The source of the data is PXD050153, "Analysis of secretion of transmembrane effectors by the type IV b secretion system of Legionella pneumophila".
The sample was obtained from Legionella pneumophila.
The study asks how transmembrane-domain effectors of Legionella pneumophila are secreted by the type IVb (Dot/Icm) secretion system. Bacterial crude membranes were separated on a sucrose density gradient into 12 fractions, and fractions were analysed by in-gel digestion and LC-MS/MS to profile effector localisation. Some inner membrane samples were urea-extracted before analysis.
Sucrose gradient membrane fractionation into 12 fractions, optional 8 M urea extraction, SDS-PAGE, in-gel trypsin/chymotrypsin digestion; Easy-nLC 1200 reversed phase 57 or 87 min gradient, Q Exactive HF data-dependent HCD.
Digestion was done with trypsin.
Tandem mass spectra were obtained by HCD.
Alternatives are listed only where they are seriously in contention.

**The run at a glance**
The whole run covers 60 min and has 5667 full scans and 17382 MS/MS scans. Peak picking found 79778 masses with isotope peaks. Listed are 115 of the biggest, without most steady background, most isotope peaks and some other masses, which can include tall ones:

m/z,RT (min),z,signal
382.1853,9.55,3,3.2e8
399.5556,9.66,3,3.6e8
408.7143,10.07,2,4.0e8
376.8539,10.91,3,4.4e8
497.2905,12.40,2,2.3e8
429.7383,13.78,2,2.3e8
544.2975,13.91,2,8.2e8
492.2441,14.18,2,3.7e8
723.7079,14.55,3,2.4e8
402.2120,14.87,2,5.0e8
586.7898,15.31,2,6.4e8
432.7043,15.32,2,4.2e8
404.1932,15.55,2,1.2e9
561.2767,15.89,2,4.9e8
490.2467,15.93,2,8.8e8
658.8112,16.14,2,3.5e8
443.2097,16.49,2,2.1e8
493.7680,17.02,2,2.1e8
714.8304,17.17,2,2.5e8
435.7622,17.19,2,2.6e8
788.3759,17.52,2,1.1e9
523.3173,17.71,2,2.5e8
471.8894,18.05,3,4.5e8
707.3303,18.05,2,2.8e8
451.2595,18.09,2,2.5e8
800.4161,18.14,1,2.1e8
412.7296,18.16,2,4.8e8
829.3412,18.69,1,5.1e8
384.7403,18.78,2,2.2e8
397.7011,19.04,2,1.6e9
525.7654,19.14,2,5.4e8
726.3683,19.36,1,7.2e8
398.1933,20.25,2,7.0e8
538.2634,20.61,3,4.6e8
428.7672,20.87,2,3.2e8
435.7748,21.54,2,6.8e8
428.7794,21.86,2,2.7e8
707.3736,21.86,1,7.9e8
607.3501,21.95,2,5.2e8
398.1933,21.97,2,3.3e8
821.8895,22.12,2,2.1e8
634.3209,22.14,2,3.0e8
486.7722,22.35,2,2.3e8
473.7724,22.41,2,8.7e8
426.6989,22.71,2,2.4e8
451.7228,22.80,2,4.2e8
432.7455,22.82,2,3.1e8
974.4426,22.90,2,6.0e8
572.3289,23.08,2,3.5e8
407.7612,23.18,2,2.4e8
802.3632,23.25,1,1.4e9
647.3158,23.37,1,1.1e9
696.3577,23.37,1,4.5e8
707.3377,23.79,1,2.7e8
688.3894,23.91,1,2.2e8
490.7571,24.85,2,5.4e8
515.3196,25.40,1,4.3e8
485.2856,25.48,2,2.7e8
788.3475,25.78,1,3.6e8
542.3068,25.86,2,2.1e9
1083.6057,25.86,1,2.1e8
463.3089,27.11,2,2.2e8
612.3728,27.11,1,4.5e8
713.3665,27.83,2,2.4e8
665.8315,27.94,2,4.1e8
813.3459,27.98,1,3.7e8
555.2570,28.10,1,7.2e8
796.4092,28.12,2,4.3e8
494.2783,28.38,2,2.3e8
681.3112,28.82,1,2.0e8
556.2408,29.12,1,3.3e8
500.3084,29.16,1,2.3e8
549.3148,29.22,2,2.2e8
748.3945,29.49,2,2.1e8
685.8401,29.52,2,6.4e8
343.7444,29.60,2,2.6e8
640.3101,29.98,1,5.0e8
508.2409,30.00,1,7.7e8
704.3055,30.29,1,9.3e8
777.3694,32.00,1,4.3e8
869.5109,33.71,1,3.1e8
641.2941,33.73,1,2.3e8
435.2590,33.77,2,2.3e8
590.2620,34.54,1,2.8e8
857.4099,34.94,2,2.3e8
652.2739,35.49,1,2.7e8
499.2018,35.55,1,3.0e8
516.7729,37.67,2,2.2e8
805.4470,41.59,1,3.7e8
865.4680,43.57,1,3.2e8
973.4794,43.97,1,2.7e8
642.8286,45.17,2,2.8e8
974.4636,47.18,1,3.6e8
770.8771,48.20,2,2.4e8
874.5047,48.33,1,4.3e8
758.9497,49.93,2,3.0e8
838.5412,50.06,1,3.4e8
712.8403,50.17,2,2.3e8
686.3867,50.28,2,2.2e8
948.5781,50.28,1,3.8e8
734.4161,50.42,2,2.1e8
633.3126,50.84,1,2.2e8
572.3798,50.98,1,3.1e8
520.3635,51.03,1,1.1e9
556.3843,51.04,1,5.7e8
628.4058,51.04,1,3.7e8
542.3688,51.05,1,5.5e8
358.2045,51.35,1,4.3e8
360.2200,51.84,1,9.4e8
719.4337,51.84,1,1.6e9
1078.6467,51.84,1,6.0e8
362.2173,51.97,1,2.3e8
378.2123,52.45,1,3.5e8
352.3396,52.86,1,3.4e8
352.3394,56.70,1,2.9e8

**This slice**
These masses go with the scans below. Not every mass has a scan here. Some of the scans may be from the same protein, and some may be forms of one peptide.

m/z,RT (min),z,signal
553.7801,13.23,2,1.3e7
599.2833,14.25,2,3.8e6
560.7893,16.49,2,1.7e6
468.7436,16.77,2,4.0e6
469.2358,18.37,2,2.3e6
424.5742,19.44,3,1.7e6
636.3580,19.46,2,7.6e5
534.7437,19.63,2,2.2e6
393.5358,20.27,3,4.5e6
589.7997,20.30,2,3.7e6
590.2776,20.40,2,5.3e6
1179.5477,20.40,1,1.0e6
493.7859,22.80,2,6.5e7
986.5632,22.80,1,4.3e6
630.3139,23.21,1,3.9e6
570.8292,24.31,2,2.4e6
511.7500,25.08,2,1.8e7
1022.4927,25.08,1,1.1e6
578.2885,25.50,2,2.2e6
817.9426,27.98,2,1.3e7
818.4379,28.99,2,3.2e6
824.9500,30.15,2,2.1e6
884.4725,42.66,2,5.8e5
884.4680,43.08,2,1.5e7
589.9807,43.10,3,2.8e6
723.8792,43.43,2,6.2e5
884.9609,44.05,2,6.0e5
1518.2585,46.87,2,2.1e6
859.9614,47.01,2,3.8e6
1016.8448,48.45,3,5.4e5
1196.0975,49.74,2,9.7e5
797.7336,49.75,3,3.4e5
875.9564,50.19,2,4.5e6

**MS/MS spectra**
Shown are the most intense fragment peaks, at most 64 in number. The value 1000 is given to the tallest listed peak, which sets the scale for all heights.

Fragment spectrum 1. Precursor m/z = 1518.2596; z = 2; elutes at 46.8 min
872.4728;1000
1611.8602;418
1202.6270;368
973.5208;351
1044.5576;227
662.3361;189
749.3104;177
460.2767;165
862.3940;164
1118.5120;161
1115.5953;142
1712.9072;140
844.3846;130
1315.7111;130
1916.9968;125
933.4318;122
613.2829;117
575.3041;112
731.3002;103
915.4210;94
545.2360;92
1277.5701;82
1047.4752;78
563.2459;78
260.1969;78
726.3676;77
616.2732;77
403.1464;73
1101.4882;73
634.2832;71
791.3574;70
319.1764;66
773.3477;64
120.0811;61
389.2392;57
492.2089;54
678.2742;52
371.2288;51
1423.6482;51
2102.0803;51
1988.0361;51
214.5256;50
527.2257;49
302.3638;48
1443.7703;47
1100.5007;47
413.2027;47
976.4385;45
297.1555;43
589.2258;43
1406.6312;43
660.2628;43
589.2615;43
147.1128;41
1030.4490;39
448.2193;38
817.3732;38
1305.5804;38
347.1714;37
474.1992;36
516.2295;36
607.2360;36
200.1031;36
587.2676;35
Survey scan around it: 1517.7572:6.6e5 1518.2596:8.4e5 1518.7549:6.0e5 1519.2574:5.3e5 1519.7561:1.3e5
Candidate peptides: {"AAGFTDADLANAGFTPAQISAATPLSDAEIK as its M+1 isotope": "high"}
Ion assignments: 147.1128: y1 | 260.1969: y2 | 389.2392: y3 | 460.2767: y4 | 575.3041: y5 | 662.3361: y6 | 872.4728: y8 | 973.5208: y9 | 1044.5576: y10 | 1115.5953: y11 | 1202.6270: y12 | 1315.7111: y13 | 1443.7703: y14 | 1611.8602: y16 | 1712.9072: y17 | 1916.9968: y19 | 1988.0361: y20 | 2102.0803: y21 | 200.1031: b3 | 347.1714: b4 | 448.2193: b5 | 563.2459: b6 | 634.2832: b7 | 749.3104: b8 | 862.3940: b9 | 933.4318: b10 | 1047.4752: b11 | 1118.5120: b12 | 1423.6482: b15 | 371.2288: y3-H2O | 545.2360: b6-H2O | 616.2732: b7-H2O | 731.3002: b8-H2O | 844.3846: b9-H2O | 915.4210: b10-H2O | 1030.4490: b11-NH3 | 1100.5007: b12-H2O | 1101.4882: b12-NH3 | 1305.5804: b14-NH3 | 1406.6312: b15-NH3 | 319.1764: a4 | 297.1555: internal-PAQ | 403.1464: internal-TDAD | 413.2027: internal-PLSD | 613.2829: internal-PLSDAE | 120.0811: imm F

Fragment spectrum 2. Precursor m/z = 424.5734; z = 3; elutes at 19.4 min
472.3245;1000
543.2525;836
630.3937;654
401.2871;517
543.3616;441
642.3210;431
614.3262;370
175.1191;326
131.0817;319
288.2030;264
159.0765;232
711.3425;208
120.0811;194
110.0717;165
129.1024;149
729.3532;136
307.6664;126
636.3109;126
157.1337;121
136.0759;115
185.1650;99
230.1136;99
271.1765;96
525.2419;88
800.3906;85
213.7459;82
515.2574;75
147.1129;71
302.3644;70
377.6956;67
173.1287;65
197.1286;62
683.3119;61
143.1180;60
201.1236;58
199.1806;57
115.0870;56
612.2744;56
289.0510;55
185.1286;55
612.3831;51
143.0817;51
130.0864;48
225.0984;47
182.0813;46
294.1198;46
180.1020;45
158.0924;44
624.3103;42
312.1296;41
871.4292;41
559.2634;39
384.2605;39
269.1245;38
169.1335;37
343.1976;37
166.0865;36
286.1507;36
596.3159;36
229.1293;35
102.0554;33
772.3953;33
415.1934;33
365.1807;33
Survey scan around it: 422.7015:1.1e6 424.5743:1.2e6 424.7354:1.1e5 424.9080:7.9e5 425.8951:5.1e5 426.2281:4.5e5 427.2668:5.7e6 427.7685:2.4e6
Candidate peptides: {"EREAGVSAALIR": "high"}
Ion assignments: 175.1191: y1 | 288.2030: y2 | 401.2871: y3 | 472.3245: y4 | 543.3616: y5 | 630.3937: y6 | 286.1507: b2 | 415.1934: b3 | 543.2525: b5 | 642.3210: b6 | 729.3532: b7 | 365.1807: b7++ | 800.3906: b8 | 871.4292: b9 | 158.0924: y1-NH3 | 271.1765: y2-NH3 | 384.2605: y3-NH3 | 612.3831: y6-H2O | 269.1245: b2-NH3 | 525.2419: b5-H2O | 624.3103: b6-H2O | 711.3425: b7-H2O | 102.0554: a1 | 515.2574: a5 | 614.3262: a6 | 772.3953: a8 | 115.0870: internal-AA-CO | 131.0817: internal-SA-CO | 143.0817: internal-AA | 157.1337: internal-AL-CO | 159.0765: internal-SA | 185.1286: internal-AL | 230.1136: internal-SAA | 343.1976: internal-SAAL

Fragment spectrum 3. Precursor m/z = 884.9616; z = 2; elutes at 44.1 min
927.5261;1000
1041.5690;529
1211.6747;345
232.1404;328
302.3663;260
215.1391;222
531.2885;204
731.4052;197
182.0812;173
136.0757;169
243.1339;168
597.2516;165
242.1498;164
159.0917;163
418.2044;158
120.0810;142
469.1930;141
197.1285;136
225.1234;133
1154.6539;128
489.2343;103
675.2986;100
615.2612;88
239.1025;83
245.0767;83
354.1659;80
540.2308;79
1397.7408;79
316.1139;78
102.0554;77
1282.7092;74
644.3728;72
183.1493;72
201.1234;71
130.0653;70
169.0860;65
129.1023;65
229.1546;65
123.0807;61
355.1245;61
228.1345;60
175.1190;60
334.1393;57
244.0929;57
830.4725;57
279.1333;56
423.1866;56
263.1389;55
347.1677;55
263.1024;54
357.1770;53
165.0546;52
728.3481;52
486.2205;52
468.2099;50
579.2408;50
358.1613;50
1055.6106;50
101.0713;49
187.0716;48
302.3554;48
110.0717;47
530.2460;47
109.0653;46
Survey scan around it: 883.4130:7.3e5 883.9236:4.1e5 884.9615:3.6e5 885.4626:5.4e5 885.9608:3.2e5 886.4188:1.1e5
Candidate peptides: {"Q(+0.98)LEDAGLNPVSIIADGR": "fairly high", "QLEDAGLNPVSIIADGR as its M+1 isotope": "very low"}
A deamidated peptide is hard to tell from a heavier isotope of the unmodified one.
Ion assignments, taking the likeliest candidate: 175.1190: y1 | 232.1404: y2 | 347.1677: y3 | 418.2044: y4 | 531.2885: y5 | 644.3728: y6 | 731.4052: y7 | 830.4725: y8 | 927.5261: y9 | 1041.5690: y10 | 1154.6539: y11 | 1211.6747: y12 | 1282.7092: y13 | 1397.7408: y14 | 243.1339: b2 | 615.2612: b6 | 728.3481: b7 | 225.1234: b2-H2O | 354.1659: b3-H2O | 469.1930: b4-H2O | 540.2308: b5-H2O | 597.2516: b6-H2O | 102.0554: a1 | 215.1391: a2 | 187.0716: internal-DA | 197.1285: internal-PV | 201.1234: internal-SI | 228.1345: internal-LN | 242.1498: internal-AGL | 244.0929: internal-DAG | 245.0767: internal-ED | 316.1139: internal-EDA | 357.1770: internal-DAGL | 358.1613: internal-LED

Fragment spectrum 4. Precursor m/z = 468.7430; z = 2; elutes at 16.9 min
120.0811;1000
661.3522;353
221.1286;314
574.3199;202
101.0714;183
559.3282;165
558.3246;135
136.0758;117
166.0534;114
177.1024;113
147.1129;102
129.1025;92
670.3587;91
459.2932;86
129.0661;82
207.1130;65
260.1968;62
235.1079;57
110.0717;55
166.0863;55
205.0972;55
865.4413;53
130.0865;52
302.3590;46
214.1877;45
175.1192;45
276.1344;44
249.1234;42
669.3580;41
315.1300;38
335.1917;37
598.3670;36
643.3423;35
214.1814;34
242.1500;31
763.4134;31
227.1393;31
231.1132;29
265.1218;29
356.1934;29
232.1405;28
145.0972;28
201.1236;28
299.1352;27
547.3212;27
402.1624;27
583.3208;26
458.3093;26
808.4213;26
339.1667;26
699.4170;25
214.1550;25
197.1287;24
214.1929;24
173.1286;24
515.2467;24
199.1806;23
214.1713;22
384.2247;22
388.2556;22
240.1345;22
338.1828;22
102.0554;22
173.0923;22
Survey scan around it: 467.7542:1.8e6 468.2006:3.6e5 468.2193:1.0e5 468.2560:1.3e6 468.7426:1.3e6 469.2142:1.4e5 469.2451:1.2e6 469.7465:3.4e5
Candidate peptides: {"AGFSDAQIK": "high"}
Ion assignments: 147.1129: y1 | 260.1968: y2 | 388.2556: y3 | 459.2932: y4 | 574.3199: y5 | 661.3522: y6 | 808.4213: y7 | 865.4413: y8 | 129.0661: b2 | 276.1344: b3 | 129.1025: y1-H2O | 130.0865: y1-NH3 | 643.3423: y6-H2O | 101.0714: a2 | 177.1024: internal-GF-CO | 205.0972: internal-GF | 207.1130: internal-FS-CO | 214.1550: internal-QI-CO | 235.1079: internal-FS | 242.1500: internal-QI | 315.1300: internal-DAQ | 402.1624: internal-SDAQ | 120.0811: imm F

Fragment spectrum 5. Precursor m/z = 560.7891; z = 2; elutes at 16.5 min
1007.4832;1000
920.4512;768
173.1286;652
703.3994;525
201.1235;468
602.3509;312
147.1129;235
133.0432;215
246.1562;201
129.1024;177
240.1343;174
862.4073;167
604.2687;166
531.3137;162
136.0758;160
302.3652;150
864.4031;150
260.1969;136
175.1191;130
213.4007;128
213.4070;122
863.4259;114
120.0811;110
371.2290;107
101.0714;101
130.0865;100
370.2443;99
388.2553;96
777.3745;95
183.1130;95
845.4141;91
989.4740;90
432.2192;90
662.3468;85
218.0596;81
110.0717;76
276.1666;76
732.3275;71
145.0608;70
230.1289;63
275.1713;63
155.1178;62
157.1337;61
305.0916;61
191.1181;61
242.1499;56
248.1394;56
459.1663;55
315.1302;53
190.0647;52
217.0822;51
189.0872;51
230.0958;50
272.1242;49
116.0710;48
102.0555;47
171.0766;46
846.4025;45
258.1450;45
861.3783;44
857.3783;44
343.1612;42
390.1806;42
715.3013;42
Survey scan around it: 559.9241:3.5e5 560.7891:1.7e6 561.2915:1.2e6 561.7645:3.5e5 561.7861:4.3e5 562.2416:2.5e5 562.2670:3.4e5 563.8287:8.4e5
Candidate peptides: {"ISGC(+57.02)TAE(+14.02)QLK": "fairly high"}
Ion assignments: 147.1129: y1 | 260.1969: y2 | 388.2553: y3 | 531.3137: y4 | 602.3509: y5 | 703.3994: y6 | 863.4259: y7 | 432.2192: y7++ | 920.4512: y8 | 1007.4832: y9 | 201.1235: b2 | 258.1450: b3 | 861.3783: b8 | 129.1024: y1-H2O | 130.0865: y1-NH3 | 370.2443: y3-H2O | 371.2290: y3-NH3 | 845.4141: y7-H2O | 846.4025: y7-NH3 | 989.4740: y9-H2O | 183.1130: b2-H2O | 240.1343: b3-H2O | 715.3013: b7-H2O | 173.1286: a2 | 145.0608: internal-SG | 190.0647: internal-GC(+57.02)-CO | 218.0596: internal-GC(+57.02) | 242.1499: internal-QL | 272.1242: internal-E(+14.02)Q | 305.0916: internal-SGC(+57.02) | 343.1612: internal-AE(+14.02)Q | 101.0714: imm Q | 133.0432: imm C(cam)

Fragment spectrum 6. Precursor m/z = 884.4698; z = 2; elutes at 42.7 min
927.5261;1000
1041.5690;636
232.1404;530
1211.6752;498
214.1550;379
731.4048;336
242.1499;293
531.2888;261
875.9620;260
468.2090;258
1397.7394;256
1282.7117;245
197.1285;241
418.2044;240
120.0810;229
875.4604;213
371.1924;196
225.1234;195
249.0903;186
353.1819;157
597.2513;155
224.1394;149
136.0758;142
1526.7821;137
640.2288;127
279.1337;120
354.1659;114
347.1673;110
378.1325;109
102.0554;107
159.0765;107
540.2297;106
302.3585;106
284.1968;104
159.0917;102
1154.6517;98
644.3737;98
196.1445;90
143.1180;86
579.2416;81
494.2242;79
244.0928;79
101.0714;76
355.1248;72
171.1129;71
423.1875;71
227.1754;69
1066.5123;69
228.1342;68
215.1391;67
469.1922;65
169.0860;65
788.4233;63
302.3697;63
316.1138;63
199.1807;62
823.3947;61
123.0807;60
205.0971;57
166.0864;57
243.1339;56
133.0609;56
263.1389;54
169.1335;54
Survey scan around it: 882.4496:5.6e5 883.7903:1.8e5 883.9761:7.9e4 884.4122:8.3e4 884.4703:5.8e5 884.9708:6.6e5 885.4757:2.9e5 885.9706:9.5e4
Against scan 3, this peptide measures about 0.98 Da lighter. The peaks in common include that scan's y6, y7, y9, y10, y11, y12, y13 and y14. Moved by the same mass: that scan's b2 to 242.1499.
Candidate peptides: {"QLEDAGLNPVSIIADGR": "high"}
Ion assignments: 232.1404: y2 | 347.1673: y3 | 418.2044: y4 | 531.2888: y5 | 644.3737: y6 | 731.4048: y7 | 927.5261: y9 | 1041.5690: y10 | 1154.6517: y11 | 1211.6752: y12 | 1282.7117: y13 | 1397.7394: y14 | 1526.7821: y15 | 242.1499: b2 | 371.1924: b3 | 224.1394: b2-H2O | 225.1234: b2-NH3 | 353.1819: b3-H2O | 354.1659: b3-NH3 | 468.2090: b4-H2O | 469.1922: b4-NH3 | 540.2297: b5-NH3 | 597.2513: b6-NH3 | 823.3947: b8-H2O | 101.0714: a1 | 214.1550: a2 | 875.4604: prec-H2O++ | 143.1180: internal-GL-CO | 169.1335: internal-PV-CO | 171.1129: internal-GL | 197.1285: internal-PV | 199.1807: internal-II-CO | 215.1391: internal-LE-CO | 227.1754: internal-II | 228.1342: internal-LN | 243.1339: internal-LE | 244.0928: internal-DAG | 316.1138: internal-EDA | 102.0554: imm E | 875.9620: prec-H2O++ iso1

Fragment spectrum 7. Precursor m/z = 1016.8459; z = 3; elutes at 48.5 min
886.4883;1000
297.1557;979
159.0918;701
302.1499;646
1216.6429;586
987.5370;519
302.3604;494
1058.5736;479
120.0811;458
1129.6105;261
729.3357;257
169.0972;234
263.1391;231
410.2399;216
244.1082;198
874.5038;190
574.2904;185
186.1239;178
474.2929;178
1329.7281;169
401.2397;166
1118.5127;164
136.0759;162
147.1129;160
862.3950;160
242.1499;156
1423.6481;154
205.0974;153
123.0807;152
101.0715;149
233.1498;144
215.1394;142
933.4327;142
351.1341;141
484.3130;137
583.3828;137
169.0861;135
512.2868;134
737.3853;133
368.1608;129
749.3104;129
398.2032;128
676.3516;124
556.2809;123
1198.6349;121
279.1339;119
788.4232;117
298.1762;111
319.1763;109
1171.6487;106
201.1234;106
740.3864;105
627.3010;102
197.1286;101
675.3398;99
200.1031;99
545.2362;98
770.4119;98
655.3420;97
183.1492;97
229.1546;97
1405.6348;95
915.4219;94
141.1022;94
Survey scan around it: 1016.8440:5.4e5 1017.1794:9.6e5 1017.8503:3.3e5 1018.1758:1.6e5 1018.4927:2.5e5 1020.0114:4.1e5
Candidate peptides: {"AAGFTDADLANAGFTPAQISAATPLSDAE(+14.02)IK": "fairly high"}
Ion assignments: 147.1129: y1 | 474.2929: y4 | 676.3516: y6 | 886.4883: y8 | 987.5370: y9 | 1058.5736: y10 | 1129.6105: y11 | 1216.6429: y12 | 1329.7281: y13 | 200.1031: b3 | 749.3104: b8 | 862.3950: b9 | 933.4327: b10 | 1118.5127: b12 | 1423.6481: b15 | 1198.6349: y12-H2O | 545.2362: b6-H2O | 915.4219: b10-H2O | 1405.6348: b15-H2O | 297.1557: internal-PAQ | 298.1762: internal-PLS | 398.2032: internal-TPAQ | 410.2399: internal-PAQI | 627.3010: internal-PLSDAE(+14.02) | 101.0715: imm Q | 120.0811: imm F

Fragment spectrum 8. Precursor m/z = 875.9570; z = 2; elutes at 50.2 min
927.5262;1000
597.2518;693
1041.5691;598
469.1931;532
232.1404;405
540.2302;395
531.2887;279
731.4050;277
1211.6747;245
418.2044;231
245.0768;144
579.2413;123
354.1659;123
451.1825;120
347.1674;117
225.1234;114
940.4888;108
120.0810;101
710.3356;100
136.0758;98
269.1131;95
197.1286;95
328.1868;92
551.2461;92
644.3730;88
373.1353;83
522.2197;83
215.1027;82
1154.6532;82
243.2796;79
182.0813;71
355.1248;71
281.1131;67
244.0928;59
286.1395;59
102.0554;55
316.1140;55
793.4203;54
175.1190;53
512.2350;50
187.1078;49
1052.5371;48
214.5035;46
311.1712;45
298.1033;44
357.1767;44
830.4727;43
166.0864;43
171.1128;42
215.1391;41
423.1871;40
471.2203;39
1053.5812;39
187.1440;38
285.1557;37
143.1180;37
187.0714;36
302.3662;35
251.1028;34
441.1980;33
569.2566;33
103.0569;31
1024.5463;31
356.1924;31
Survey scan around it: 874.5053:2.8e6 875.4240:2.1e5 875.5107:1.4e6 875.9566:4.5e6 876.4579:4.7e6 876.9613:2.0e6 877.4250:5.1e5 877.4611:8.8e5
Compared with scan 6, this peptide measures about 17.03 Da lighter. The peaks in common include scan 6's y4, y5, y6, y7, y9, y10, y11 and y12. Shifted by that mass: that scan's b2 to 225.1234, b3 to 354.1659.
Candidate peptides: {"(-17.03)-QLEDAGLNPVSIIADGR": "high"}
Ion assignments: 175.1190: y1 | 232.1404: y2 | 347.1674: y3 | 418.2044: y4 | 531.2887: y5 | 644.3730: y6 | 731.4050: y7 | 830.4727: y8 | 927.5262: y9 | 1041.5691: y10 | 1154.6532: y11 | 1211.6747: y12 | 225.1234: b2 | 354.1659: b3 | 469.1931: b4 | 540.2302: b5 | 597.2518: b6 | 710.3356: b7 | 1024.5463: y10-NH3 | 451.1825: b4-H2O | 522.2197: b5-H2O | 579.2413: b6-H2O | 197.1286: a2 | 441.1980: a4 | 512.2350: a5 | 569.2566: a6 | 143.1180: internal-GL-CO | 171.1128: internal-GL | 187.0714: internal-DA | 187.1078: internal-VS | 244.0928: internal-DAG | 245.0768: internal-ED | 285.1557: internal-GLN | 298.1033: internal-EDA-H2O | 311.1712: internal-NPV | 316.1140: internal-EDA | 356.1924: internal-AGLN | 357.1767: internal-DAGL | 373.1353: internal-EDAG | 102.0554: imm E

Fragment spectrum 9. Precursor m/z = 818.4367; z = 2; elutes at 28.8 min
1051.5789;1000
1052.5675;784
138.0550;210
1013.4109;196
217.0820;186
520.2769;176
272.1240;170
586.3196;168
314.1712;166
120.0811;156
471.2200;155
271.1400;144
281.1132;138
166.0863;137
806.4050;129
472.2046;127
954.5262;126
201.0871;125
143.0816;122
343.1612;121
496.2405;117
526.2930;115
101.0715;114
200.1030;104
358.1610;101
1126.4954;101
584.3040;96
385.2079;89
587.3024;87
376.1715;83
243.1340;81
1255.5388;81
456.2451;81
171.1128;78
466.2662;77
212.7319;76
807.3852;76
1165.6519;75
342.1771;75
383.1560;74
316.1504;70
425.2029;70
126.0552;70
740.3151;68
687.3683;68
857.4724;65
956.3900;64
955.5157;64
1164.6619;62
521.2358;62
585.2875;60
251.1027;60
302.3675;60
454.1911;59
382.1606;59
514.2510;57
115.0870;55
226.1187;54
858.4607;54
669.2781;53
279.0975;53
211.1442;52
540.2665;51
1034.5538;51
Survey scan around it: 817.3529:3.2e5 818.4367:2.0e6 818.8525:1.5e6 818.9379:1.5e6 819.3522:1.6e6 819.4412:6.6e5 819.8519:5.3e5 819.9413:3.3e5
Candidate peptides: {"AAQ(+0.98)AELPPGITPQDVK": "fairly high"}
Ion assignments: 586.3196: y5 | 687.3683: y6 | 857.4724: y8 | 954.5262: y9 | 1051.5789: y10 | 526.2930: y10++ | 1164.6619: y11 | 143.0816: b2 | 272.1240: b3 | 343.1612: b4 | 472.2046: b5 | 585.2875: b6 | 1034.5538: y10-NH3 | 454.1911: b5-H2O | 115.0870: a2 | 314.1712: internal-AEL | 466.2662: internal-PPGIT | 101.0715: imm Q

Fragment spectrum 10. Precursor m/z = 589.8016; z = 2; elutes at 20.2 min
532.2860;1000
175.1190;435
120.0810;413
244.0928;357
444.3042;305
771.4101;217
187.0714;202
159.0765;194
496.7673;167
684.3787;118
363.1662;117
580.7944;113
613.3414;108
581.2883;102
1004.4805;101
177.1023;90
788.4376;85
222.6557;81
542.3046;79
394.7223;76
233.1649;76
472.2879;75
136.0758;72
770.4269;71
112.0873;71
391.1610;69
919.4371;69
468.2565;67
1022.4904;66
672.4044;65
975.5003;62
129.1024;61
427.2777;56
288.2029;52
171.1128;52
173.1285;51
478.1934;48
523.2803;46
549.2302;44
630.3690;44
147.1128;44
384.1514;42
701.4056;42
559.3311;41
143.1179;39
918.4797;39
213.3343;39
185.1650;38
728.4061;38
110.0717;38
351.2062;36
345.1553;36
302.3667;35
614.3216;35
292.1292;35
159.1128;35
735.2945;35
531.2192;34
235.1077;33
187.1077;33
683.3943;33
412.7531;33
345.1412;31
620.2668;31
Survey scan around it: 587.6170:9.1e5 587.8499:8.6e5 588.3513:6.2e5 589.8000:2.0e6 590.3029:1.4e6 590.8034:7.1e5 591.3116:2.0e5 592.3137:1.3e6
Candidate peptides: {"DAGFSAADLRR": "high"}
Ion assignments: 175.1190: y1 | 444.3042: y3 | 559.3311: y4 | 630.3690: y5 | 701.4056: y6 | 351.2062: y6++ | 788.4376: y7 | 394.7223: y7++ | 468.2565: y8++ | 496.7673: y9++ | 532.2860: y10++ | 187.0714: b2 | 244.0928: b3 | 391.1610: b4 | 478.1934: b5 | 549.2302: b6 | 620.2668: b7 | 735.2945: b8 | 1004.4805: b10 | 427.2777: y3-NH3 | 542.3046: y4-NH3 | 613.3414: y5-NH3 | 683.3943: y6-H2O | 684.3787: y6-NH3 | 770.4269: y7-H2O | 771.4101: y7-NH3 | 918.4797: y8-NH3 | 975.5003: y9-NH3 | 523.2803: y10-H2O++ | 531.2192: b6-H2O | 159.0765: a2 | 363.1662: a4 | 580.7944: prec-H2O++ | 581.2883: prec-NH3++ | 235.1077: internal-FS | 292.1292: internal-GFS | 345.1412: internal-SAAD | 112.0873: imm R-NH3 | 120.0810: imm F

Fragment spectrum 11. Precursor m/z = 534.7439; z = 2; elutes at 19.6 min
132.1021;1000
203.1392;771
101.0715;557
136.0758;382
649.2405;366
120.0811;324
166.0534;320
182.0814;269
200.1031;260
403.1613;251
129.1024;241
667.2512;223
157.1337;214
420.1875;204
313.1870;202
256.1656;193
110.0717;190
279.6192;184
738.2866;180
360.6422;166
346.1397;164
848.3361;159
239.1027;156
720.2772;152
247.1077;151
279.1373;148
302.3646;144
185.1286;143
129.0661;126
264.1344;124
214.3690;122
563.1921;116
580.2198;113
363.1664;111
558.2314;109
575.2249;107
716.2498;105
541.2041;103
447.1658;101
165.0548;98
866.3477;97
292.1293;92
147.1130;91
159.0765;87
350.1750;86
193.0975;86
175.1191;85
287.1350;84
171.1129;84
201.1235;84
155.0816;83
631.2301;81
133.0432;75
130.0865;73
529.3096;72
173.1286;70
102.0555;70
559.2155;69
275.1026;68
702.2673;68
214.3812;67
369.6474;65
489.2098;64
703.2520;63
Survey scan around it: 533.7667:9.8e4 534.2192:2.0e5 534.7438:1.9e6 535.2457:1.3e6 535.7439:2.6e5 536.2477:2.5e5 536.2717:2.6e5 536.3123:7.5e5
Candidate peptides: {"QYAGC(+57.02)SAQAL": "high"}
Ion assignments: 132.1021: y1 | 203.1392: y2 | 292.1293: b2 | 363.1664: b3 | 420.1875: b4 | 580.2198: b5 | 667.2512: b6 | 738.2866: b7 | 866.3477: b8 | 185.1286: y2-H2O | 313.1870: y3-H2O | 275.1026: b2-NH3 | 346.1397: b3-NH3 | 403.1613: b4-NH3 | 563.1921: b5-NH3 | 649.2405: b6-H2O | 720.2772: b7-H2O | 848.3361: b8-H2O | 101.0715: a1 | 264.1344: a2 | 129.0661: internal-AG | 159.0765: internal-SA | 200.1031: internal-AQ | 287.1350: internal-SAQ | 447.1658: internal-C(+57.02)SAQ | 133.0432: imm C(cam) | 136.0758: imm Y

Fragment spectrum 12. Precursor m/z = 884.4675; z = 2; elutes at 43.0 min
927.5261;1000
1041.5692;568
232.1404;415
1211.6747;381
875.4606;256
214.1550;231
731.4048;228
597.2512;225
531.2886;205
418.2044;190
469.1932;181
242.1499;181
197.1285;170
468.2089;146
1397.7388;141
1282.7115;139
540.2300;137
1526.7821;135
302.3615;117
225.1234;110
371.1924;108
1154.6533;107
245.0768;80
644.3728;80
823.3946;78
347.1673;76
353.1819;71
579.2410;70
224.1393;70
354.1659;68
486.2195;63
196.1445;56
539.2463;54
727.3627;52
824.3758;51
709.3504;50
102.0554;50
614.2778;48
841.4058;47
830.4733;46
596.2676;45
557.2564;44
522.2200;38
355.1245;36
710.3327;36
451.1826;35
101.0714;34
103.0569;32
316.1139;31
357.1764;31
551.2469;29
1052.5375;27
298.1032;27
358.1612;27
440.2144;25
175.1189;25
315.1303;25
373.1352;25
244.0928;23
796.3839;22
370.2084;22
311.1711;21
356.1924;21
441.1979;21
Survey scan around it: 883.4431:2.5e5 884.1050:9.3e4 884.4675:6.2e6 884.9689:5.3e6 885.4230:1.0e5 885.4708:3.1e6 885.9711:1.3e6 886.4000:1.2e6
The same precursor as scan 6 and at about the same time. Recurring here: scan 6's y7, y9, y10, y11, y12, y13, y14 and y15.
Candidate peptides: {"QLEDAGLNPVSIIADGR": "high"}
Ion assignments: 175.1189: y1 | 232.1404: y2 | 347.1673: y3 | 418.2044: y4 | 531.2886: y5 | 644.3728: y6 | 731.4048: y7 | 830.4733: y8 | 927.5261: y9 | 1041.5692: y10 | 1154.6533: y11 | 1211.6747: y12 | 1282.7115: y13 | 1397.7388: y14 | 1526.7821: y15 | 242.1499: b2 | 371.1924: b3 | 486.2195: b4 | 557.2564: b5 | 614.2778: b6 | 727.3627: b7 | 841.4058: b8 | 224.1393: b2-H2O | 225.1234: b2-NH3 | 353.1819: b3-H2O | 354.1659: b3-NH3 | 468.2089: b4-H2O | 469.1932: b4-NH3 | 539.2463: b5-H2O | 540.2300: b5-NH3 | 596.2676: b6-H2O | 597.2512: b6-NH3 | 709.3504: b7-H2O | 710.3327: b7-NH3 | 823.3946: b8-H2O | 824.3758: b8-NH3 | 101.0714: a1 | 214.1550: a2 | 875.4606: prec-H2O++ | 197.1285: internal-PV | 244.0928: internal-DAG | 245.0768: internal-ED | 298.1032: internal-EDA-H2O | 311.1711: internal-NPV | 316.1139: internal-EDA | 356.1924: internal-AGLN | 357.1764: internal-DAGL | 358.1612: internal-LED | 373.1352: internal-EDAG | 102.0554: imm E

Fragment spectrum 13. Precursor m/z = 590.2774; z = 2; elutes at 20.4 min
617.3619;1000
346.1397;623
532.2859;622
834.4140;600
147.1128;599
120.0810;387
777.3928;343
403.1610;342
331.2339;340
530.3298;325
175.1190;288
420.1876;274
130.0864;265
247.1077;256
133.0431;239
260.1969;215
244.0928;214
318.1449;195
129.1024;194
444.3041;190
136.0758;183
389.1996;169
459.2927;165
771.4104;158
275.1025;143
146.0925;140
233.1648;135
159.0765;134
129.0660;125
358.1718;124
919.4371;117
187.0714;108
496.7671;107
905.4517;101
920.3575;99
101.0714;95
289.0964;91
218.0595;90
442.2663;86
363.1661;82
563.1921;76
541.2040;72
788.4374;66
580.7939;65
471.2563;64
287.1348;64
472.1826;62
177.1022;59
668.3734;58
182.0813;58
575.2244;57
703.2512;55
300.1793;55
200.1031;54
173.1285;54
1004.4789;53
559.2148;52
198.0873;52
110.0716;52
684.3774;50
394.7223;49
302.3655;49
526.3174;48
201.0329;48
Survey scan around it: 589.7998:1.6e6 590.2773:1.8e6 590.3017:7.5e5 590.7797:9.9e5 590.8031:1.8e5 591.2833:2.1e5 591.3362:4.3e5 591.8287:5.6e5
Candidate peptides: {"(-17.03)-QYAGC(+57.02)SAQALK": "high"}
Ion assignments: 147.1128: y1 | 260.1969: y2 | 331.2339: y3 | 459.2927: y4 | 530.3298: y5 | 617.3619: y6 | 777.3928: y7 | 389.1996: y7++ | 834.4140: y8 | 905.4517: y9 | 275.1025: b2 | 346.1397: b3 | 403.1610: b4 | 563.1921: b5 | 920.3575: b9 | 129.1024: y1-H2O | 130.0864: y1-NH3 | 442.2663: y4-NH3 | 300.1793: y6-H2O++ | 703.2512: b7-H2O | 247.1077: a2 | 318.1449: a3 | 129.0660: internal-AG | 159.0765: internal-SA | 200.1031: internal-AQ | 218.0595: internal-GC(+57.02) | 287.1348: internal-SAQ | 289.0964: internal-AGC(+57.02) | 358.1718: internal-SAQA | 101.0714: imm Q | 133.0431: imm C(cam) | 136.0758: imm Y
Looks chimeric with: DAGFSAADLRR, 2+, precursor 589.80. Ions: 175.1190: y1 | 187.0714: b2 | 244.0928: b3 | 444.3041: y3 | 788.4374: y7 | 1004.4789: b10

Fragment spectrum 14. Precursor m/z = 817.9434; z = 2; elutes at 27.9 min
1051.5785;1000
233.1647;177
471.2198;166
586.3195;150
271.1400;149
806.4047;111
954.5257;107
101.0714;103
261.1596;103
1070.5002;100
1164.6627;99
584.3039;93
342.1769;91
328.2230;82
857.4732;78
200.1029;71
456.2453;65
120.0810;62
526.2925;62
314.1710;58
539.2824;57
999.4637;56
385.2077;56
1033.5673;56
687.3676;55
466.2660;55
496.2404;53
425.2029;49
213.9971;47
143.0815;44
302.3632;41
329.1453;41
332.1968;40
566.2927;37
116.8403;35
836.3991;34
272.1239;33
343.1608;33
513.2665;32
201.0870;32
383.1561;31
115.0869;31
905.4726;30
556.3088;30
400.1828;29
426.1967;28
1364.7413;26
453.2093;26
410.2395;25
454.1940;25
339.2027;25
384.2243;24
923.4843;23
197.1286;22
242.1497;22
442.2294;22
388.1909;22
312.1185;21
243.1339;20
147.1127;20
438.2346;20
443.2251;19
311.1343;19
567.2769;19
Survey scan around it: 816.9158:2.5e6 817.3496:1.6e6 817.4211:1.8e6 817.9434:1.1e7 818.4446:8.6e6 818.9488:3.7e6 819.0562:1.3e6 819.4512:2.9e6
Against scan 9, the neutral mass is about 0.99 Da lighter. The peaks in common include that scan's b2, y5, y6, y8, y9, y10, y10++ and y11. Moved by the same mass: that scan's b3 to 271.1400, b4 to 342.1769, b5 to 471.2198, b6 to 584.3039.
Candidate peptides: {"AAQAELPPGITPQDVK": "high"}
Ion assignments: 147.1127: y1 | 586.3195: y5 | 687.3676: y6 | 857.4732: y8 | 954.5257: y9 | 1051.5785: y10 | 526.2925: y10++ | 1164.6627: y11 | 1364.7413: y13 | 143.0815: b2 | 271.1400: b3 | 342.1769: b4 | 471.2198: b5 | 584.3039: b6 | 1033.5673: y10-H2O | 453.2093: b5-H2O | 454.1940: b5-NH3 | 566.2927: b6-H2O | 567.2769: b6-NH3 | 115.0869: a2 | 443.2251: a5 | 556.3088: a6 | 200.1029: internal-AQ | 201.0870: internal-AE | 243.1339: internal-EL | 311.1343: internal-QAE-H2O | 314.1710: internal-AEL | 329.1453: internal-QAE | 343.1608: internal-QDV | 400.1828: internal-AQAE | 442.2294: internal-QAEL | 466.2660: internal-PPGIT | 101.0714: imm Q

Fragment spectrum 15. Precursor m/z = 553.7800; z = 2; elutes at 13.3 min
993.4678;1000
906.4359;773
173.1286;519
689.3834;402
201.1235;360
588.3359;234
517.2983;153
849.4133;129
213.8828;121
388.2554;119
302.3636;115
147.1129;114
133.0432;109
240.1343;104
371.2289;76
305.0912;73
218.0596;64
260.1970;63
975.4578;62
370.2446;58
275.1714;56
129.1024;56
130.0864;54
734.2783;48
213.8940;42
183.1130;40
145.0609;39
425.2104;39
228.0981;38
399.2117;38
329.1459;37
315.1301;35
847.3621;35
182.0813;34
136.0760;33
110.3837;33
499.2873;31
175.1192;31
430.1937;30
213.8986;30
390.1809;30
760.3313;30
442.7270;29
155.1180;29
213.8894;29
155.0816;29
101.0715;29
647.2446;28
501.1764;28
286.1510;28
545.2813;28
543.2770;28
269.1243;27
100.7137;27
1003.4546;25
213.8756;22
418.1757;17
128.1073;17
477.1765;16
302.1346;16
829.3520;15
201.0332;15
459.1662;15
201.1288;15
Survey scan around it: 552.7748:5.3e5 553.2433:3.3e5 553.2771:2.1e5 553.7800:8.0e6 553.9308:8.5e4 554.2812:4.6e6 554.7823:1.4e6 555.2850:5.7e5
Compared with scan 5, this peptide measures about 14.02 Da lighter. The peaks in common include that scan's b2, y1, y2 and y3. Moved by the same mass: scan 5's b8 to 847.3621, y4 to 517.2983, y5 to 588.3359, y6 to 689.3834, y7 to 849.4133.
Candidate peptides: {"ISGC(+57.02)TAEQLK": "high"}
Ion assignments: 147.1129: y1 | 260.1970: y2 | 388.2554: y3 | 517.2983: y4 | 588.3359: y5 | 689.3834: y6 | 849.4133: y7 | 425.2104: y7++ | 906.4359: y8 | 993.4678: y9 | 201.1235: b2 | 418.1757: b4 | 847.3621: b8 | 129.1024: y1-H2O | 130.0864: y1-NH3 | 370.2446: y3-H2O | 371.2289: y3-NH3 | 499.2873: y4-H2O | 975.4578: y9-H2O | 183.1130: b2-H2O | 240.1343: b3-H2O | 829.3520: b8-H2O | 173.1286: a2 | 390.1809: a4 | 145.0609: internal-SG | 218.0596: internal-GC(+57.02) | 302.1346: internal-TAE | 305.0912: internal-SGC(+57.02) | 329.1459: internal-AEQ | 430.1937: internal-TAEQ | 101.0715: imm Q | 133.0432: imm C(cam)

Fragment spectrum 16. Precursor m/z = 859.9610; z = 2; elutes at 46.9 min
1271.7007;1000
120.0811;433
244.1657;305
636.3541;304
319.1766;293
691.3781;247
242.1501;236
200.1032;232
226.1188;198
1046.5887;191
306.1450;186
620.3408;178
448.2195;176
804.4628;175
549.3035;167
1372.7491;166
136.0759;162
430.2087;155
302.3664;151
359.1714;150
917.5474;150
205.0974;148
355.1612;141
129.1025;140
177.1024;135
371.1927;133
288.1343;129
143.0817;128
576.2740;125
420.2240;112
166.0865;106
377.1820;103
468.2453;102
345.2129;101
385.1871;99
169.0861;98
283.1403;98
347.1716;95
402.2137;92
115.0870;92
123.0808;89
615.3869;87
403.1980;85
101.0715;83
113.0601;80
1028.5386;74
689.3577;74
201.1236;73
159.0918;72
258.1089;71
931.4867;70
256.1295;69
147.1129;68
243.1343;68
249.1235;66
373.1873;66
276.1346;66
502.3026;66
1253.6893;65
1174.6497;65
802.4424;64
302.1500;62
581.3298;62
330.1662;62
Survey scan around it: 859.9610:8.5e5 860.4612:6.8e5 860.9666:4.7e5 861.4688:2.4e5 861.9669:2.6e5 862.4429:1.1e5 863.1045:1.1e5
Candidate peptides: {"AAGFTPQELLAAGFTPK": "high"}
Ion assignments: 147.1129: y1 | 244.1657: y2 | 345.2129: y3 | 549.3035: y5 | 620.3408: y6 | 691.3781: y7 | 804.4628: y8 | 917.5474: y9 | 1046.5887: y10 | 1174.6497: y11 | 1271.7007: y12 | 636.3541: y12++ | 1372.7491: y13 | 143.0817: b2 | 200.1032: b3 | 347.1716: b4 | 448.2195: b5 | 1028.5386: b10 | 129.1025: y1-H2O | 1253.6893: y12-H2O | 430.2087: b5-H2O | 115.0870: a2 | 319.1766: a4 | 420.2240: a5 | 177.1024: internal-GF-CO | 205.0974: internal-GF | 226.1188: internal-PQ | 243.1343: internal-EL | 249.1235: internal-FT | 258.1089: internal-QE | 276.1346: internal-AGF | 288.1343: internal-GFT-H2O | 306.1450: internal-GFT | 355.1612: internal-PQE | 371.1927: internal-QEL | 377.1820: internal-AGFT | 403.1980: internal-GFTP | 468.2453: internal-PQEL | 581.3298: internal-PQELL | 101.0715: imm Q | 120.0811: imm F

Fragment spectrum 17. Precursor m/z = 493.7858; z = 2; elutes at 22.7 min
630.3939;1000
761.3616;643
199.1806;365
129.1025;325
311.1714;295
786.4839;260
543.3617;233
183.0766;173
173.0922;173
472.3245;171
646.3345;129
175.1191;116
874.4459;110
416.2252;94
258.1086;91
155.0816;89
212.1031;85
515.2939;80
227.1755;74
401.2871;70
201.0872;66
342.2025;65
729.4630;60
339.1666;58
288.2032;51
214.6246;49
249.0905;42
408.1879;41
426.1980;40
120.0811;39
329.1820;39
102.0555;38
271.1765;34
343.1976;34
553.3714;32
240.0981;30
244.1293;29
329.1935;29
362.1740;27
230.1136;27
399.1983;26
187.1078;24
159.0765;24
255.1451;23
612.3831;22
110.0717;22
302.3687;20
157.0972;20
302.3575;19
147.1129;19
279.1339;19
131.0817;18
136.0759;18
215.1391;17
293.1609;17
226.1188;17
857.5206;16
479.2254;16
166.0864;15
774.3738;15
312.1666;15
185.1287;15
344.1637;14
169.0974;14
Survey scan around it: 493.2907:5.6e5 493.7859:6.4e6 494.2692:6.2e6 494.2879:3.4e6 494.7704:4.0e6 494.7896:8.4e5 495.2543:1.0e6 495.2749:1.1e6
Against scan 2, the neutral mass is about 285.14 Da lighter. The peaks in common include scan 2's y1, y2, y3, y4, y5 and y6. Shifted by that mass: scan 2's b5 to 258.1086 (b3 here).
Candidate peptides: {"EAGVSAALIR": "high"}
Ion assignments: 175.1191: y1 | 288.2032: y2 | 401.2871: y3 | 472.3245: y4 | 543.3617: y5 | 630.3939: y6 | 729.4630: y7 | 786.4839: y8 | 857.5206: y9 | 201.0872: b2 | 258.1086: b3 | 271.1765: y2-NH3 | 612.3831: y6-H2O | 183.0766: b2-H2O | 240.0981: b3-H2O | 339.1666: b4-H2O | 426.1980: b5-H2O | 102.0555: a1 | 173.0922: a2 | 230.1136: a3 | 129.1025: internal-GV-CO | 131.0817: internal-SA-CO | 157.0972: internal-GV | 159.0765: internal-SA | 169.0974: internal-VS-H2O | 185.1287: internal-AL | 187.1078: internal-VS | 226.1188: internal-GVS-H2O | 244.1293: internal-GVS | 329.1820: internal-VSAA | 343.1976: internal-SAAL
Looks chimeric with: IIDMVSGPR, 2+, precursor 494.27. Ions: 227.1755: b2 | 329.1935: y3 | 342.2025: b3 | 416.2252: y4 | 515.2939: y5 | 646.3345: y6 | 761.3616: y7 | 874.4459: y8

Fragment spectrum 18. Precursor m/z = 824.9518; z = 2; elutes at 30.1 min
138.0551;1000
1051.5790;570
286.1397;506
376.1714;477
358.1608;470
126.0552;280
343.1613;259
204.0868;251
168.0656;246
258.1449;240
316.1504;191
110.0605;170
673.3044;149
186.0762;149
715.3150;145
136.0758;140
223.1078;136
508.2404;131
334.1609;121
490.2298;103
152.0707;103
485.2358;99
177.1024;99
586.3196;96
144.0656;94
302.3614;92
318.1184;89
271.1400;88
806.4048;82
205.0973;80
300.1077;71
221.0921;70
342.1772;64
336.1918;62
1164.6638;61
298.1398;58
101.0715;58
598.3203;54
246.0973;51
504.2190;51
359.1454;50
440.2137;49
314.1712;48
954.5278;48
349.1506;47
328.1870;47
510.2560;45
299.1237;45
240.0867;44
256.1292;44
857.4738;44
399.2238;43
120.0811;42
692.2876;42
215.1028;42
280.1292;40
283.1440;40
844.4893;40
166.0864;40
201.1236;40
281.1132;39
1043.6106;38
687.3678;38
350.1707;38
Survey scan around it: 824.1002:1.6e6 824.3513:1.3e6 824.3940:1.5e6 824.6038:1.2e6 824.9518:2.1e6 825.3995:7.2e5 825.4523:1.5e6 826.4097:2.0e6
Candidate peptides: {"AAQAE(+14.02)LPPGITPQDVK": "low"}
Ion assignments: 586.3196: y5 | 687.3678: y6 | 857.4738: y8 | 954.5278: y9 | 1051.5790: y10 | 1164.6638: y11 | 271.1400: b3 | 342.1772: b4 | 485.2358: b5 | 598.3203: b6 | 101.0715: imm Q

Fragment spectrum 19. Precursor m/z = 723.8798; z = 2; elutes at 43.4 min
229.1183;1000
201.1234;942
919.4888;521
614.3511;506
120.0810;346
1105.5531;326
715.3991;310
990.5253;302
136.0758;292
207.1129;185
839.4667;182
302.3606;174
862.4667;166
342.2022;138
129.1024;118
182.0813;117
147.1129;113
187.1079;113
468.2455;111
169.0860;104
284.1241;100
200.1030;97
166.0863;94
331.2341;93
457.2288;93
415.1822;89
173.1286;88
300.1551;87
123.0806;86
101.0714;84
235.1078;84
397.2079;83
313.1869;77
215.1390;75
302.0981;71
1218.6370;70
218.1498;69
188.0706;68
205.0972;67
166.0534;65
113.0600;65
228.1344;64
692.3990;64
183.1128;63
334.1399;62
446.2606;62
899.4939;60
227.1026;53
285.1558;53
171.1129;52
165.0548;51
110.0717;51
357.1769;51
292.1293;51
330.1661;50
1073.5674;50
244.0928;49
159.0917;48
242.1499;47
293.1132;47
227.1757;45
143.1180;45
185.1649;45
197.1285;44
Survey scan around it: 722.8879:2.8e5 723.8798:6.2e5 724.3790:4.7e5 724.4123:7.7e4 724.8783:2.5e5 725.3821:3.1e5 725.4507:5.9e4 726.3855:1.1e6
Candidate peptides: {"DLLN(+0.98)AGFTPADLAK": "high"}
Ion assignments: 147.1129: y1 | 218.1498: y2 | 331.2341: y3 | 446.2606: y4 | 614.3511: y6 | 715.3991: y7 | 862.4667: y8 | 919.4888: y9 | 990.5253: y10 | 1105.5531: y11 | 1218.6370: y12 | 229.1183: b2 | 342.2022: b3 | 457.2288: b4 | 129.1024: y1-H2O | 201.1234: a2 | 205.0972: internal-GF | 227.1757: internal-LL | 244.0928: internal-N(+0.98)AG | 284.1241: internal-PAD | 300.1551: internal-LN(+0.98)A | 357.1769: internal-LN(+0.98)AG | 397.2079: internal-PADL | 468.2455: internal-PADLA | 120.0810: imm F

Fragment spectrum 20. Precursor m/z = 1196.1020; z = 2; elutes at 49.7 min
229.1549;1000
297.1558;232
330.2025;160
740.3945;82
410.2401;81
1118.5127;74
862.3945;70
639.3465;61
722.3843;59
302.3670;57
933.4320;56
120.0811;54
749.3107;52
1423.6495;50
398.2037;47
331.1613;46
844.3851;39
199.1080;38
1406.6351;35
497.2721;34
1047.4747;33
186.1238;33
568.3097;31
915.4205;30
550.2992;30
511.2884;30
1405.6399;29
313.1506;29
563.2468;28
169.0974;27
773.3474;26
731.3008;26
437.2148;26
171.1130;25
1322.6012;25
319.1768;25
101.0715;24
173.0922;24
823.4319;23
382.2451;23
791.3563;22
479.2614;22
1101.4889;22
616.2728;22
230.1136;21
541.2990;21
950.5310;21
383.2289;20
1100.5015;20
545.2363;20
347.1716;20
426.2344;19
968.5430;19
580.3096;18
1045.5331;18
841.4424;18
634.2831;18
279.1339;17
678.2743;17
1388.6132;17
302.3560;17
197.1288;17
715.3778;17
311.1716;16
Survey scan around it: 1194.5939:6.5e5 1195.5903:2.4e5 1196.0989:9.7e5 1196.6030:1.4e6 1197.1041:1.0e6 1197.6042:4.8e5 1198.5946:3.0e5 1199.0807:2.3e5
Compared with scan 7, this peptide measures about 657.33 Da lighter. Recurring here: that scan's b8, b9, b10, b12 and b15. Shifted by that mass: scan 7's y8 to 229.1549 (y2 here), y9 to 330.2025 (y3 here).
Candidate peptides: {"AAGFTDADLANAGFTPAQISAATPL": "high"}
Ion assignments: 229.1549: y2 | 330.2025: y3 | 968.5430: y10 | 347.1716: b4 | 563.2468: b6 | 634.2831: b7 | 749.3107: b8 | 862.3945: b9 | 933.4320: b10 | 1047.4747: b11 | 1118.5127: b12 | 1322.6012: b14 | 1423.6495: b15 | 383.2289: y4-H2O | 541.2990: y6-H2O | 950.5310: y10-H2O | 545.2363: b6-H2O | 616.2728: b7-H2O | 731.3008: b8-H2O | 844.3851: b9-H2O | 915.4205: b10-H2O | 1100.5015: b12-H2O | 1101.4889: b12-NH3 | 1405.6399: b15-H2O | 1406.6351: b15-NH3 | 319.1768: a4 | 169.0974: internal-PA | 171.1130: internal-TP-CO | 173.0922: internal-AT | 199.1080: internal-TP | 230.1136: internal-SAA | 297.1558: internal-PAQ | 331.1613: internal-SAAT | 398.2037: internal-TPAQ | 410.2401: internal-PAQI | 497.2721: internal-PAQIS | 568.3097: internal-PAQISA | 101.0715: imm Q | 120.0811: imm F

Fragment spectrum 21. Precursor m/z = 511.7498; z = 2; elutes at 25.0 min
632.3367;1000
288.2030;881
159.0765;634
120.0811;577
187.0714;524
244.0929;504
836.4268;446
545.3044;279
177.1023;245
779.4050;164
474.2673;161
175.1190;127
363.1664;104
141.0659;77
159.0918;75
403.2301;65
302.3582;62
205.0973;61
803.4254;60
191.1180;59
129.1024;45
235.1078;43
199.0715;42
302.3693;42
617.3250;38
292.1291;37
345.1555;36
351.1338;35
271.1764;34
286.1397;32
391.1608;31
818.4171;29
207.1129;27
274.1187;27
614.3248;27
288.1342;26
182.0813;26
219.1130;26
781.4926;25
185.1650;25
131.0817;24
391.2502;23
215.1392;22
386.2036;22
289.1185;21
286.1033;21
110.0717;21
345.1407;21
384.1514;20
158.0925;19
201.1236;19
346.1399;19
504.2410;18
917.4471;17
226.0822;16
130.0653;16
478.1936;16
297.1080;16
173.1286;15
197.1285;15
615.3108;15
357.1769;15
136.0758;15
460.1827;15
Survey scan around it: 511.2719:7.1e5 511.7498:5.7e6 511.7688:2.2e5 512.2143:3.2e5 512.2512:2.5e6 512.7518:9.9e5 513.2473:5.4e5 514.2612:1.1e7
Relative to scan 10, the neutral mass is about 156.10 Da lighter. The peaks in common include scan 10's b2, b3, b4, b5 and y1. Moved by the same mass: that scan's y3 to 288.2030 (y2 here), y4 to 403.2301 (y3 here), y5 to 474.2673 (y4 here), y6 to 545.3044 (y5 here), y7 to 632.3367 (y6 here).
Candidate peptides: {"DAGFSAADLR": "high"}
Ion assignments: 175.1190: y1 | 288.2030: y2 | 403.2301: y3 | 474.2673: y4 | 545.3044: y5 | 632.3367: y6 | 779.4050: y7 | 836.4268: y8 | 187.0714: b2 | 244.0929: b3 | 391.1608: b4 | 478.1936: b5 | 158.0925: y1-NH3 | 271.1764: y2-NH3 | 386.2036: y3-NH3 | 614.3248: y6-H2O | 615.3108: y6-NH3 | 818.4171: y8-H2O | 226.0822: b3-H2O | 460.1827: b5-H2O | 159.0765: a2 | 363.1664: a4 | 177.1023: internal-GF-CO | 205.0973: internal-GF | 207.1129: internal-FS-CO | 235.1078: internal-FS | 274.1187: internal-GFS-H2O | 292.1291: internal-GFS | 345.1407: internal-SAAD | 120.0811: imm F

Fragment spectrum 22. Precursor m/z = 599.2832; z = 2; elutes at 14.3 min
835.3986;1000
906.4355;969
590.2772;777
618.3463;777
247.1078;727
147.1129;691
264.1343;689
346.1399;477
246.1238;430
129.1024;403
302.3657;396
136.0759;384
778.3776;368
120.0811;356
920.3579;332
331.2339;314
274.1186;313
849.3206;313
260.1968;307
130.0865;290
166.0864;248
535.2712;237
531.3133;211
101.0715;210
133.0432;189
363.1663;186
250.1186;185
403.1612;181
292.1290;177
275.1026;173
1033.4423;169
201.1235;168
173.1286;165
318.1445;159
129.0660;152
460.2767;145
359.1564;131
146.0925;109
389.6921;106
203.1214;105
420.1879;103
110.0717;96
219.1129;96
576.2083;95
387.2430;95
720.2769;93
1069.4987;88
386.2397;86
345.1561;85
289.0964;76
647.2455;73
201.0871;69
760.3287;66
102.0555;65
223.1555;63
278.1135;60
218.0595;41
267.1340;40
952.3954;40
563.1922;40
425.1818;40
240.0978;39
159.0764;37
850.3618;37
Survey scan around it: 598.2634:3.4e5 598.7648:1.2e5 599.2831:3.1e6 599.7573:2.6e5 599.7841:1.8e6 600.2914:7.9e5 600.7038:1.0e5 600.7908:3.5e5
Relative to scan 13, the neutral mass is about 18.01 Da heavier. Recurring here: that scan's y1, y2 and y3.
Candidate peptides: {"QYAGC(+57.02)SAQ(+0.98)ALK": "high"}
Ion assignments: 147.1129: y1 | 260.1968: y2 | 331.2339: y3 | 460.2767: y4 | 531.3133: y5 | 618.3463: y6 | 778.3776: y7 | 389.6921: y7++ | 835.3986: y8 | 906.4355: y9 | 1069.4987: y10 | 292.1290: b2 | 363.1663: b3 | 420.1879: b4 | 129.1024: y1-H2O | 130.0865: y1-NH3 | 274.1186: b2-H2O | 275.1026: b2-NH3 | 345.1561: b3-H2O | 346.1399: b3-NH3 | 403.1612: b4-NH3 | 563.1922: b5-NH3 | 720.2769: b7-H2O | 849.3206: b8-H2O | 920.3579: b9-H2O | 1033.4423: b10-H2O | 101.0715: a1 | 264.1343: a2 | 590.2772: prec-H2O++ | 129.0660: internal-AG | 159.0764: internal-SA | 201.0871: internal-AQ(+0.98) | 218.0595: internal-GC(+57.02) | 289.0964: internal-AGC(+57.02) | 359.1564: internal-SAQ(+0.98)A | 133.0432: imm C(cam) | 136.0759: imm Y

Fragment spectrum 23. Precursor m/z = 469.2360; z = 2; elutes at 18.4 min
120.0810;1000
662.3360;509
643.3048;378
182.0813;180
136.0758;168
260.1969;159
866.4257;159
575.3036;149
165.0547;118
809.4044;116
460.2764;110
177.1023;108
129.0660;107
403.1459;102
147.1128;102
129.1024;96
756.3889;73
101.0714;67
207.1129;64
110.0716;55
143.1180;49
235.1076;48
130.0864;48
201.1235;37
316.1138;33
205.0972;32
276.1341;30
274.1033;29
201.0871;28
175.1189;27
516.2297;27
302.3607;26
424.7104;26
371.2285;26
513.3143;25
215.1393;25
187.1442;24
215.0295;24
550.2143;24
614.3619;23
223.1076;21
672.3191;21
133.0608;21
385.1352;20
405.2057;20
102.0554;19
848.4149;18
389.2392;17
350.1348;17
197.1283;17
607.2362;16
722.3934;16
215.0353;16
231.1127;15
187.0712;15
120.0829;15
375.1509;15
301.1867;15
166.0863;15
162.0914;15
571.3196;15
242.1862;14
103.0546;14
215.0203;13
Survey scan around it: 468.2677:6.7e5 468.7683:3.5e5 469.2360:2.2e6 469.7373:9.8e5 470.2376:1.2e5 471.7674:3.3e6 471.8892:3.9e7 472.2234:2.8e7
Compared with scan 4, this peptide measures about 0.99 Da heavier. The peaks in common include scan 4's b2, b3, y1 and y2. Moved by the same mass: scan 4's y3 to 389.2392, y4 to 460.2764, y5 to 575.3036, y6 to 662.3360, y7 to 809.4044.
Candidate peptides: {"AGFSDAQ(+0.98)IK": "high"}
Ion assignments: 147.1128: y1 | 260.1969: y2 | 389.2392: y3 | 460.2764: y4 | 575.3036: y5 | 662.3360: y6 | 809.4044: y7 | 405.2057: y7++ | 866.4257: y8 | 129.0660: b2 | 276.1341: b3 | 129.1024: y1-H2O | 130.0864: y1-NH3 | 242.1862: y2-H2O | 371.2285: y3-H2O | 848.4149: y8-H2O | 424.7104: y8-H2O++ | 101.0714: a2 | 177.1023: internal-GF-CO | 187.0712: internal-DA | 201.0871: internal-AQ(+0.98) | 205.0972: internal-GF | 207.1129: internal-FS-CO | 235.1076: internal-FS | 274.1033: internal-SDA | 316.1138: internal-DAQ(+0.98) | 350.1348: internal-FSD | 403.1459: internal-SDAQ(+0.98) | 120.0810: imm F

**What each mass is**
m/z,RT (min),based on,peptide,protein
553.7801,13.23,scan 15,ISGC(+57.02)TAEQLK,icmE
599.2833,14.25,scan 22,QYAGC(+57.02)SAQ(+0.98)ALK,icmE
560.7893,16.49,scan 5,ISGC(+57.02)TAE(+14.02)QLK,icmE
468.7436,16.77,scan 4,AGFSDAQIK,icmE
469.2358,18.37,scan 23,AGFSDAQ(+0.98)IK,icmE
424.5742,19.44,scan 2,EREAGVSAALIR,icmE
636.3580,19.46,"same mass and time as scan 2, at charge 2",EREAGVSAALIR,icmE
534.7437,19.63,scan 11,QYAGC(+57.02)SAQAL,icmE
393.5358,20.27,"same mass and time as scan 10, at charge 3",DAGFSAADLRR,icmE
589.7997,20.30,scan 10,DAGFSAADLRR,icmE
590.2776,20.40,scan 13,(-17.03)-QYAGC(+57.02)SAQALK,icmE
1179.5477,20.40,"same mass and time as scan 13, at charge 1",(-17.03)-QYAGC(+57.02)SAQALK,icmE
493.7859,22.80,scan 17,EAGVSAALIR,icmE
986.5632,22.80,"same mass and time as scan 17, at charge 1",EAGVSAALIR,icmE
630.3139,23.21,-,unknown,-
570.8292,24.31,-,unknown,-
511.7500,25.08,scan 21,DAGFSAADLR,icmE
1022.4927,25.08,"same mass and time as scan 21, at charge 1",DAGFSAADLR,icmE
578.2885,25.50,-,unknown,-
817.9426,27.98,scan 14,AAQAELPPGITPQDVK,icmE
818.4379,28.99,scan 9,AAQ(+0.98)AELPPGITPQDVK,icmE
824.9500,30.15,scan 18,AAQAE(+14.02)LPPGITPQDVK (only a guess),"icmE, if the peptide is right"
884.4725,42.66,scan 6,QLEDAGLNPVSIIADGR,icmE
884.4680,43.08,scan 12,QLEDAGLNPVSIIADGR,icmE
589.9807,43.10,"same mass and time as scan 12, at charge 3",QLEDAGLNPVSIIADGR,icmE
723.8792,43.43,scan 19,DLLN(+0.98)AGFTPADLAK,icmE
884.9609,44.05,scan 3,Q(+0.98)LEDAGLNPVSIIADGR,icmE
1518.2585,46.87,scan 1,AAGFTDADLANAGFTPAQISAATPLSDAEIK as its M+1 isotope,icmE
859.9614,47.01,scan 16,AAGFTPQELLAAGFTPK,icmE
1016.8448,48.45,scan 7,AAGFTDADLANAGFTPAQISAATPLSDAE(+14.02)IK,icmE
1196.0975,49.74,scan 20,AAGFTDADLANAGFTPAQISAATPL,icmE
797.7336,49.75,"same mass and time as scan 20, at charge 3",AAGFTDADLANAGFTPAQISAATPL,icmE
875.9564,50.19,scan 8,(-17.03)-QLEDAGLNPVSIIADGR,icmE

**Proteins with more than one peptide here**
- Scans 1, 2, 3, 4, 5, 6, 7, 8, 9, 10, 11, 12, 13, 14, 15, 16, 17, 19, 20, 21, 22 and 23: 14 peptides of IcmE protein (icmE, O53087). These scans cover residues 291-300, 311-321, 338-376, 388-441 and 486-519 of its 1048 residues. Scan 18 may belong here too.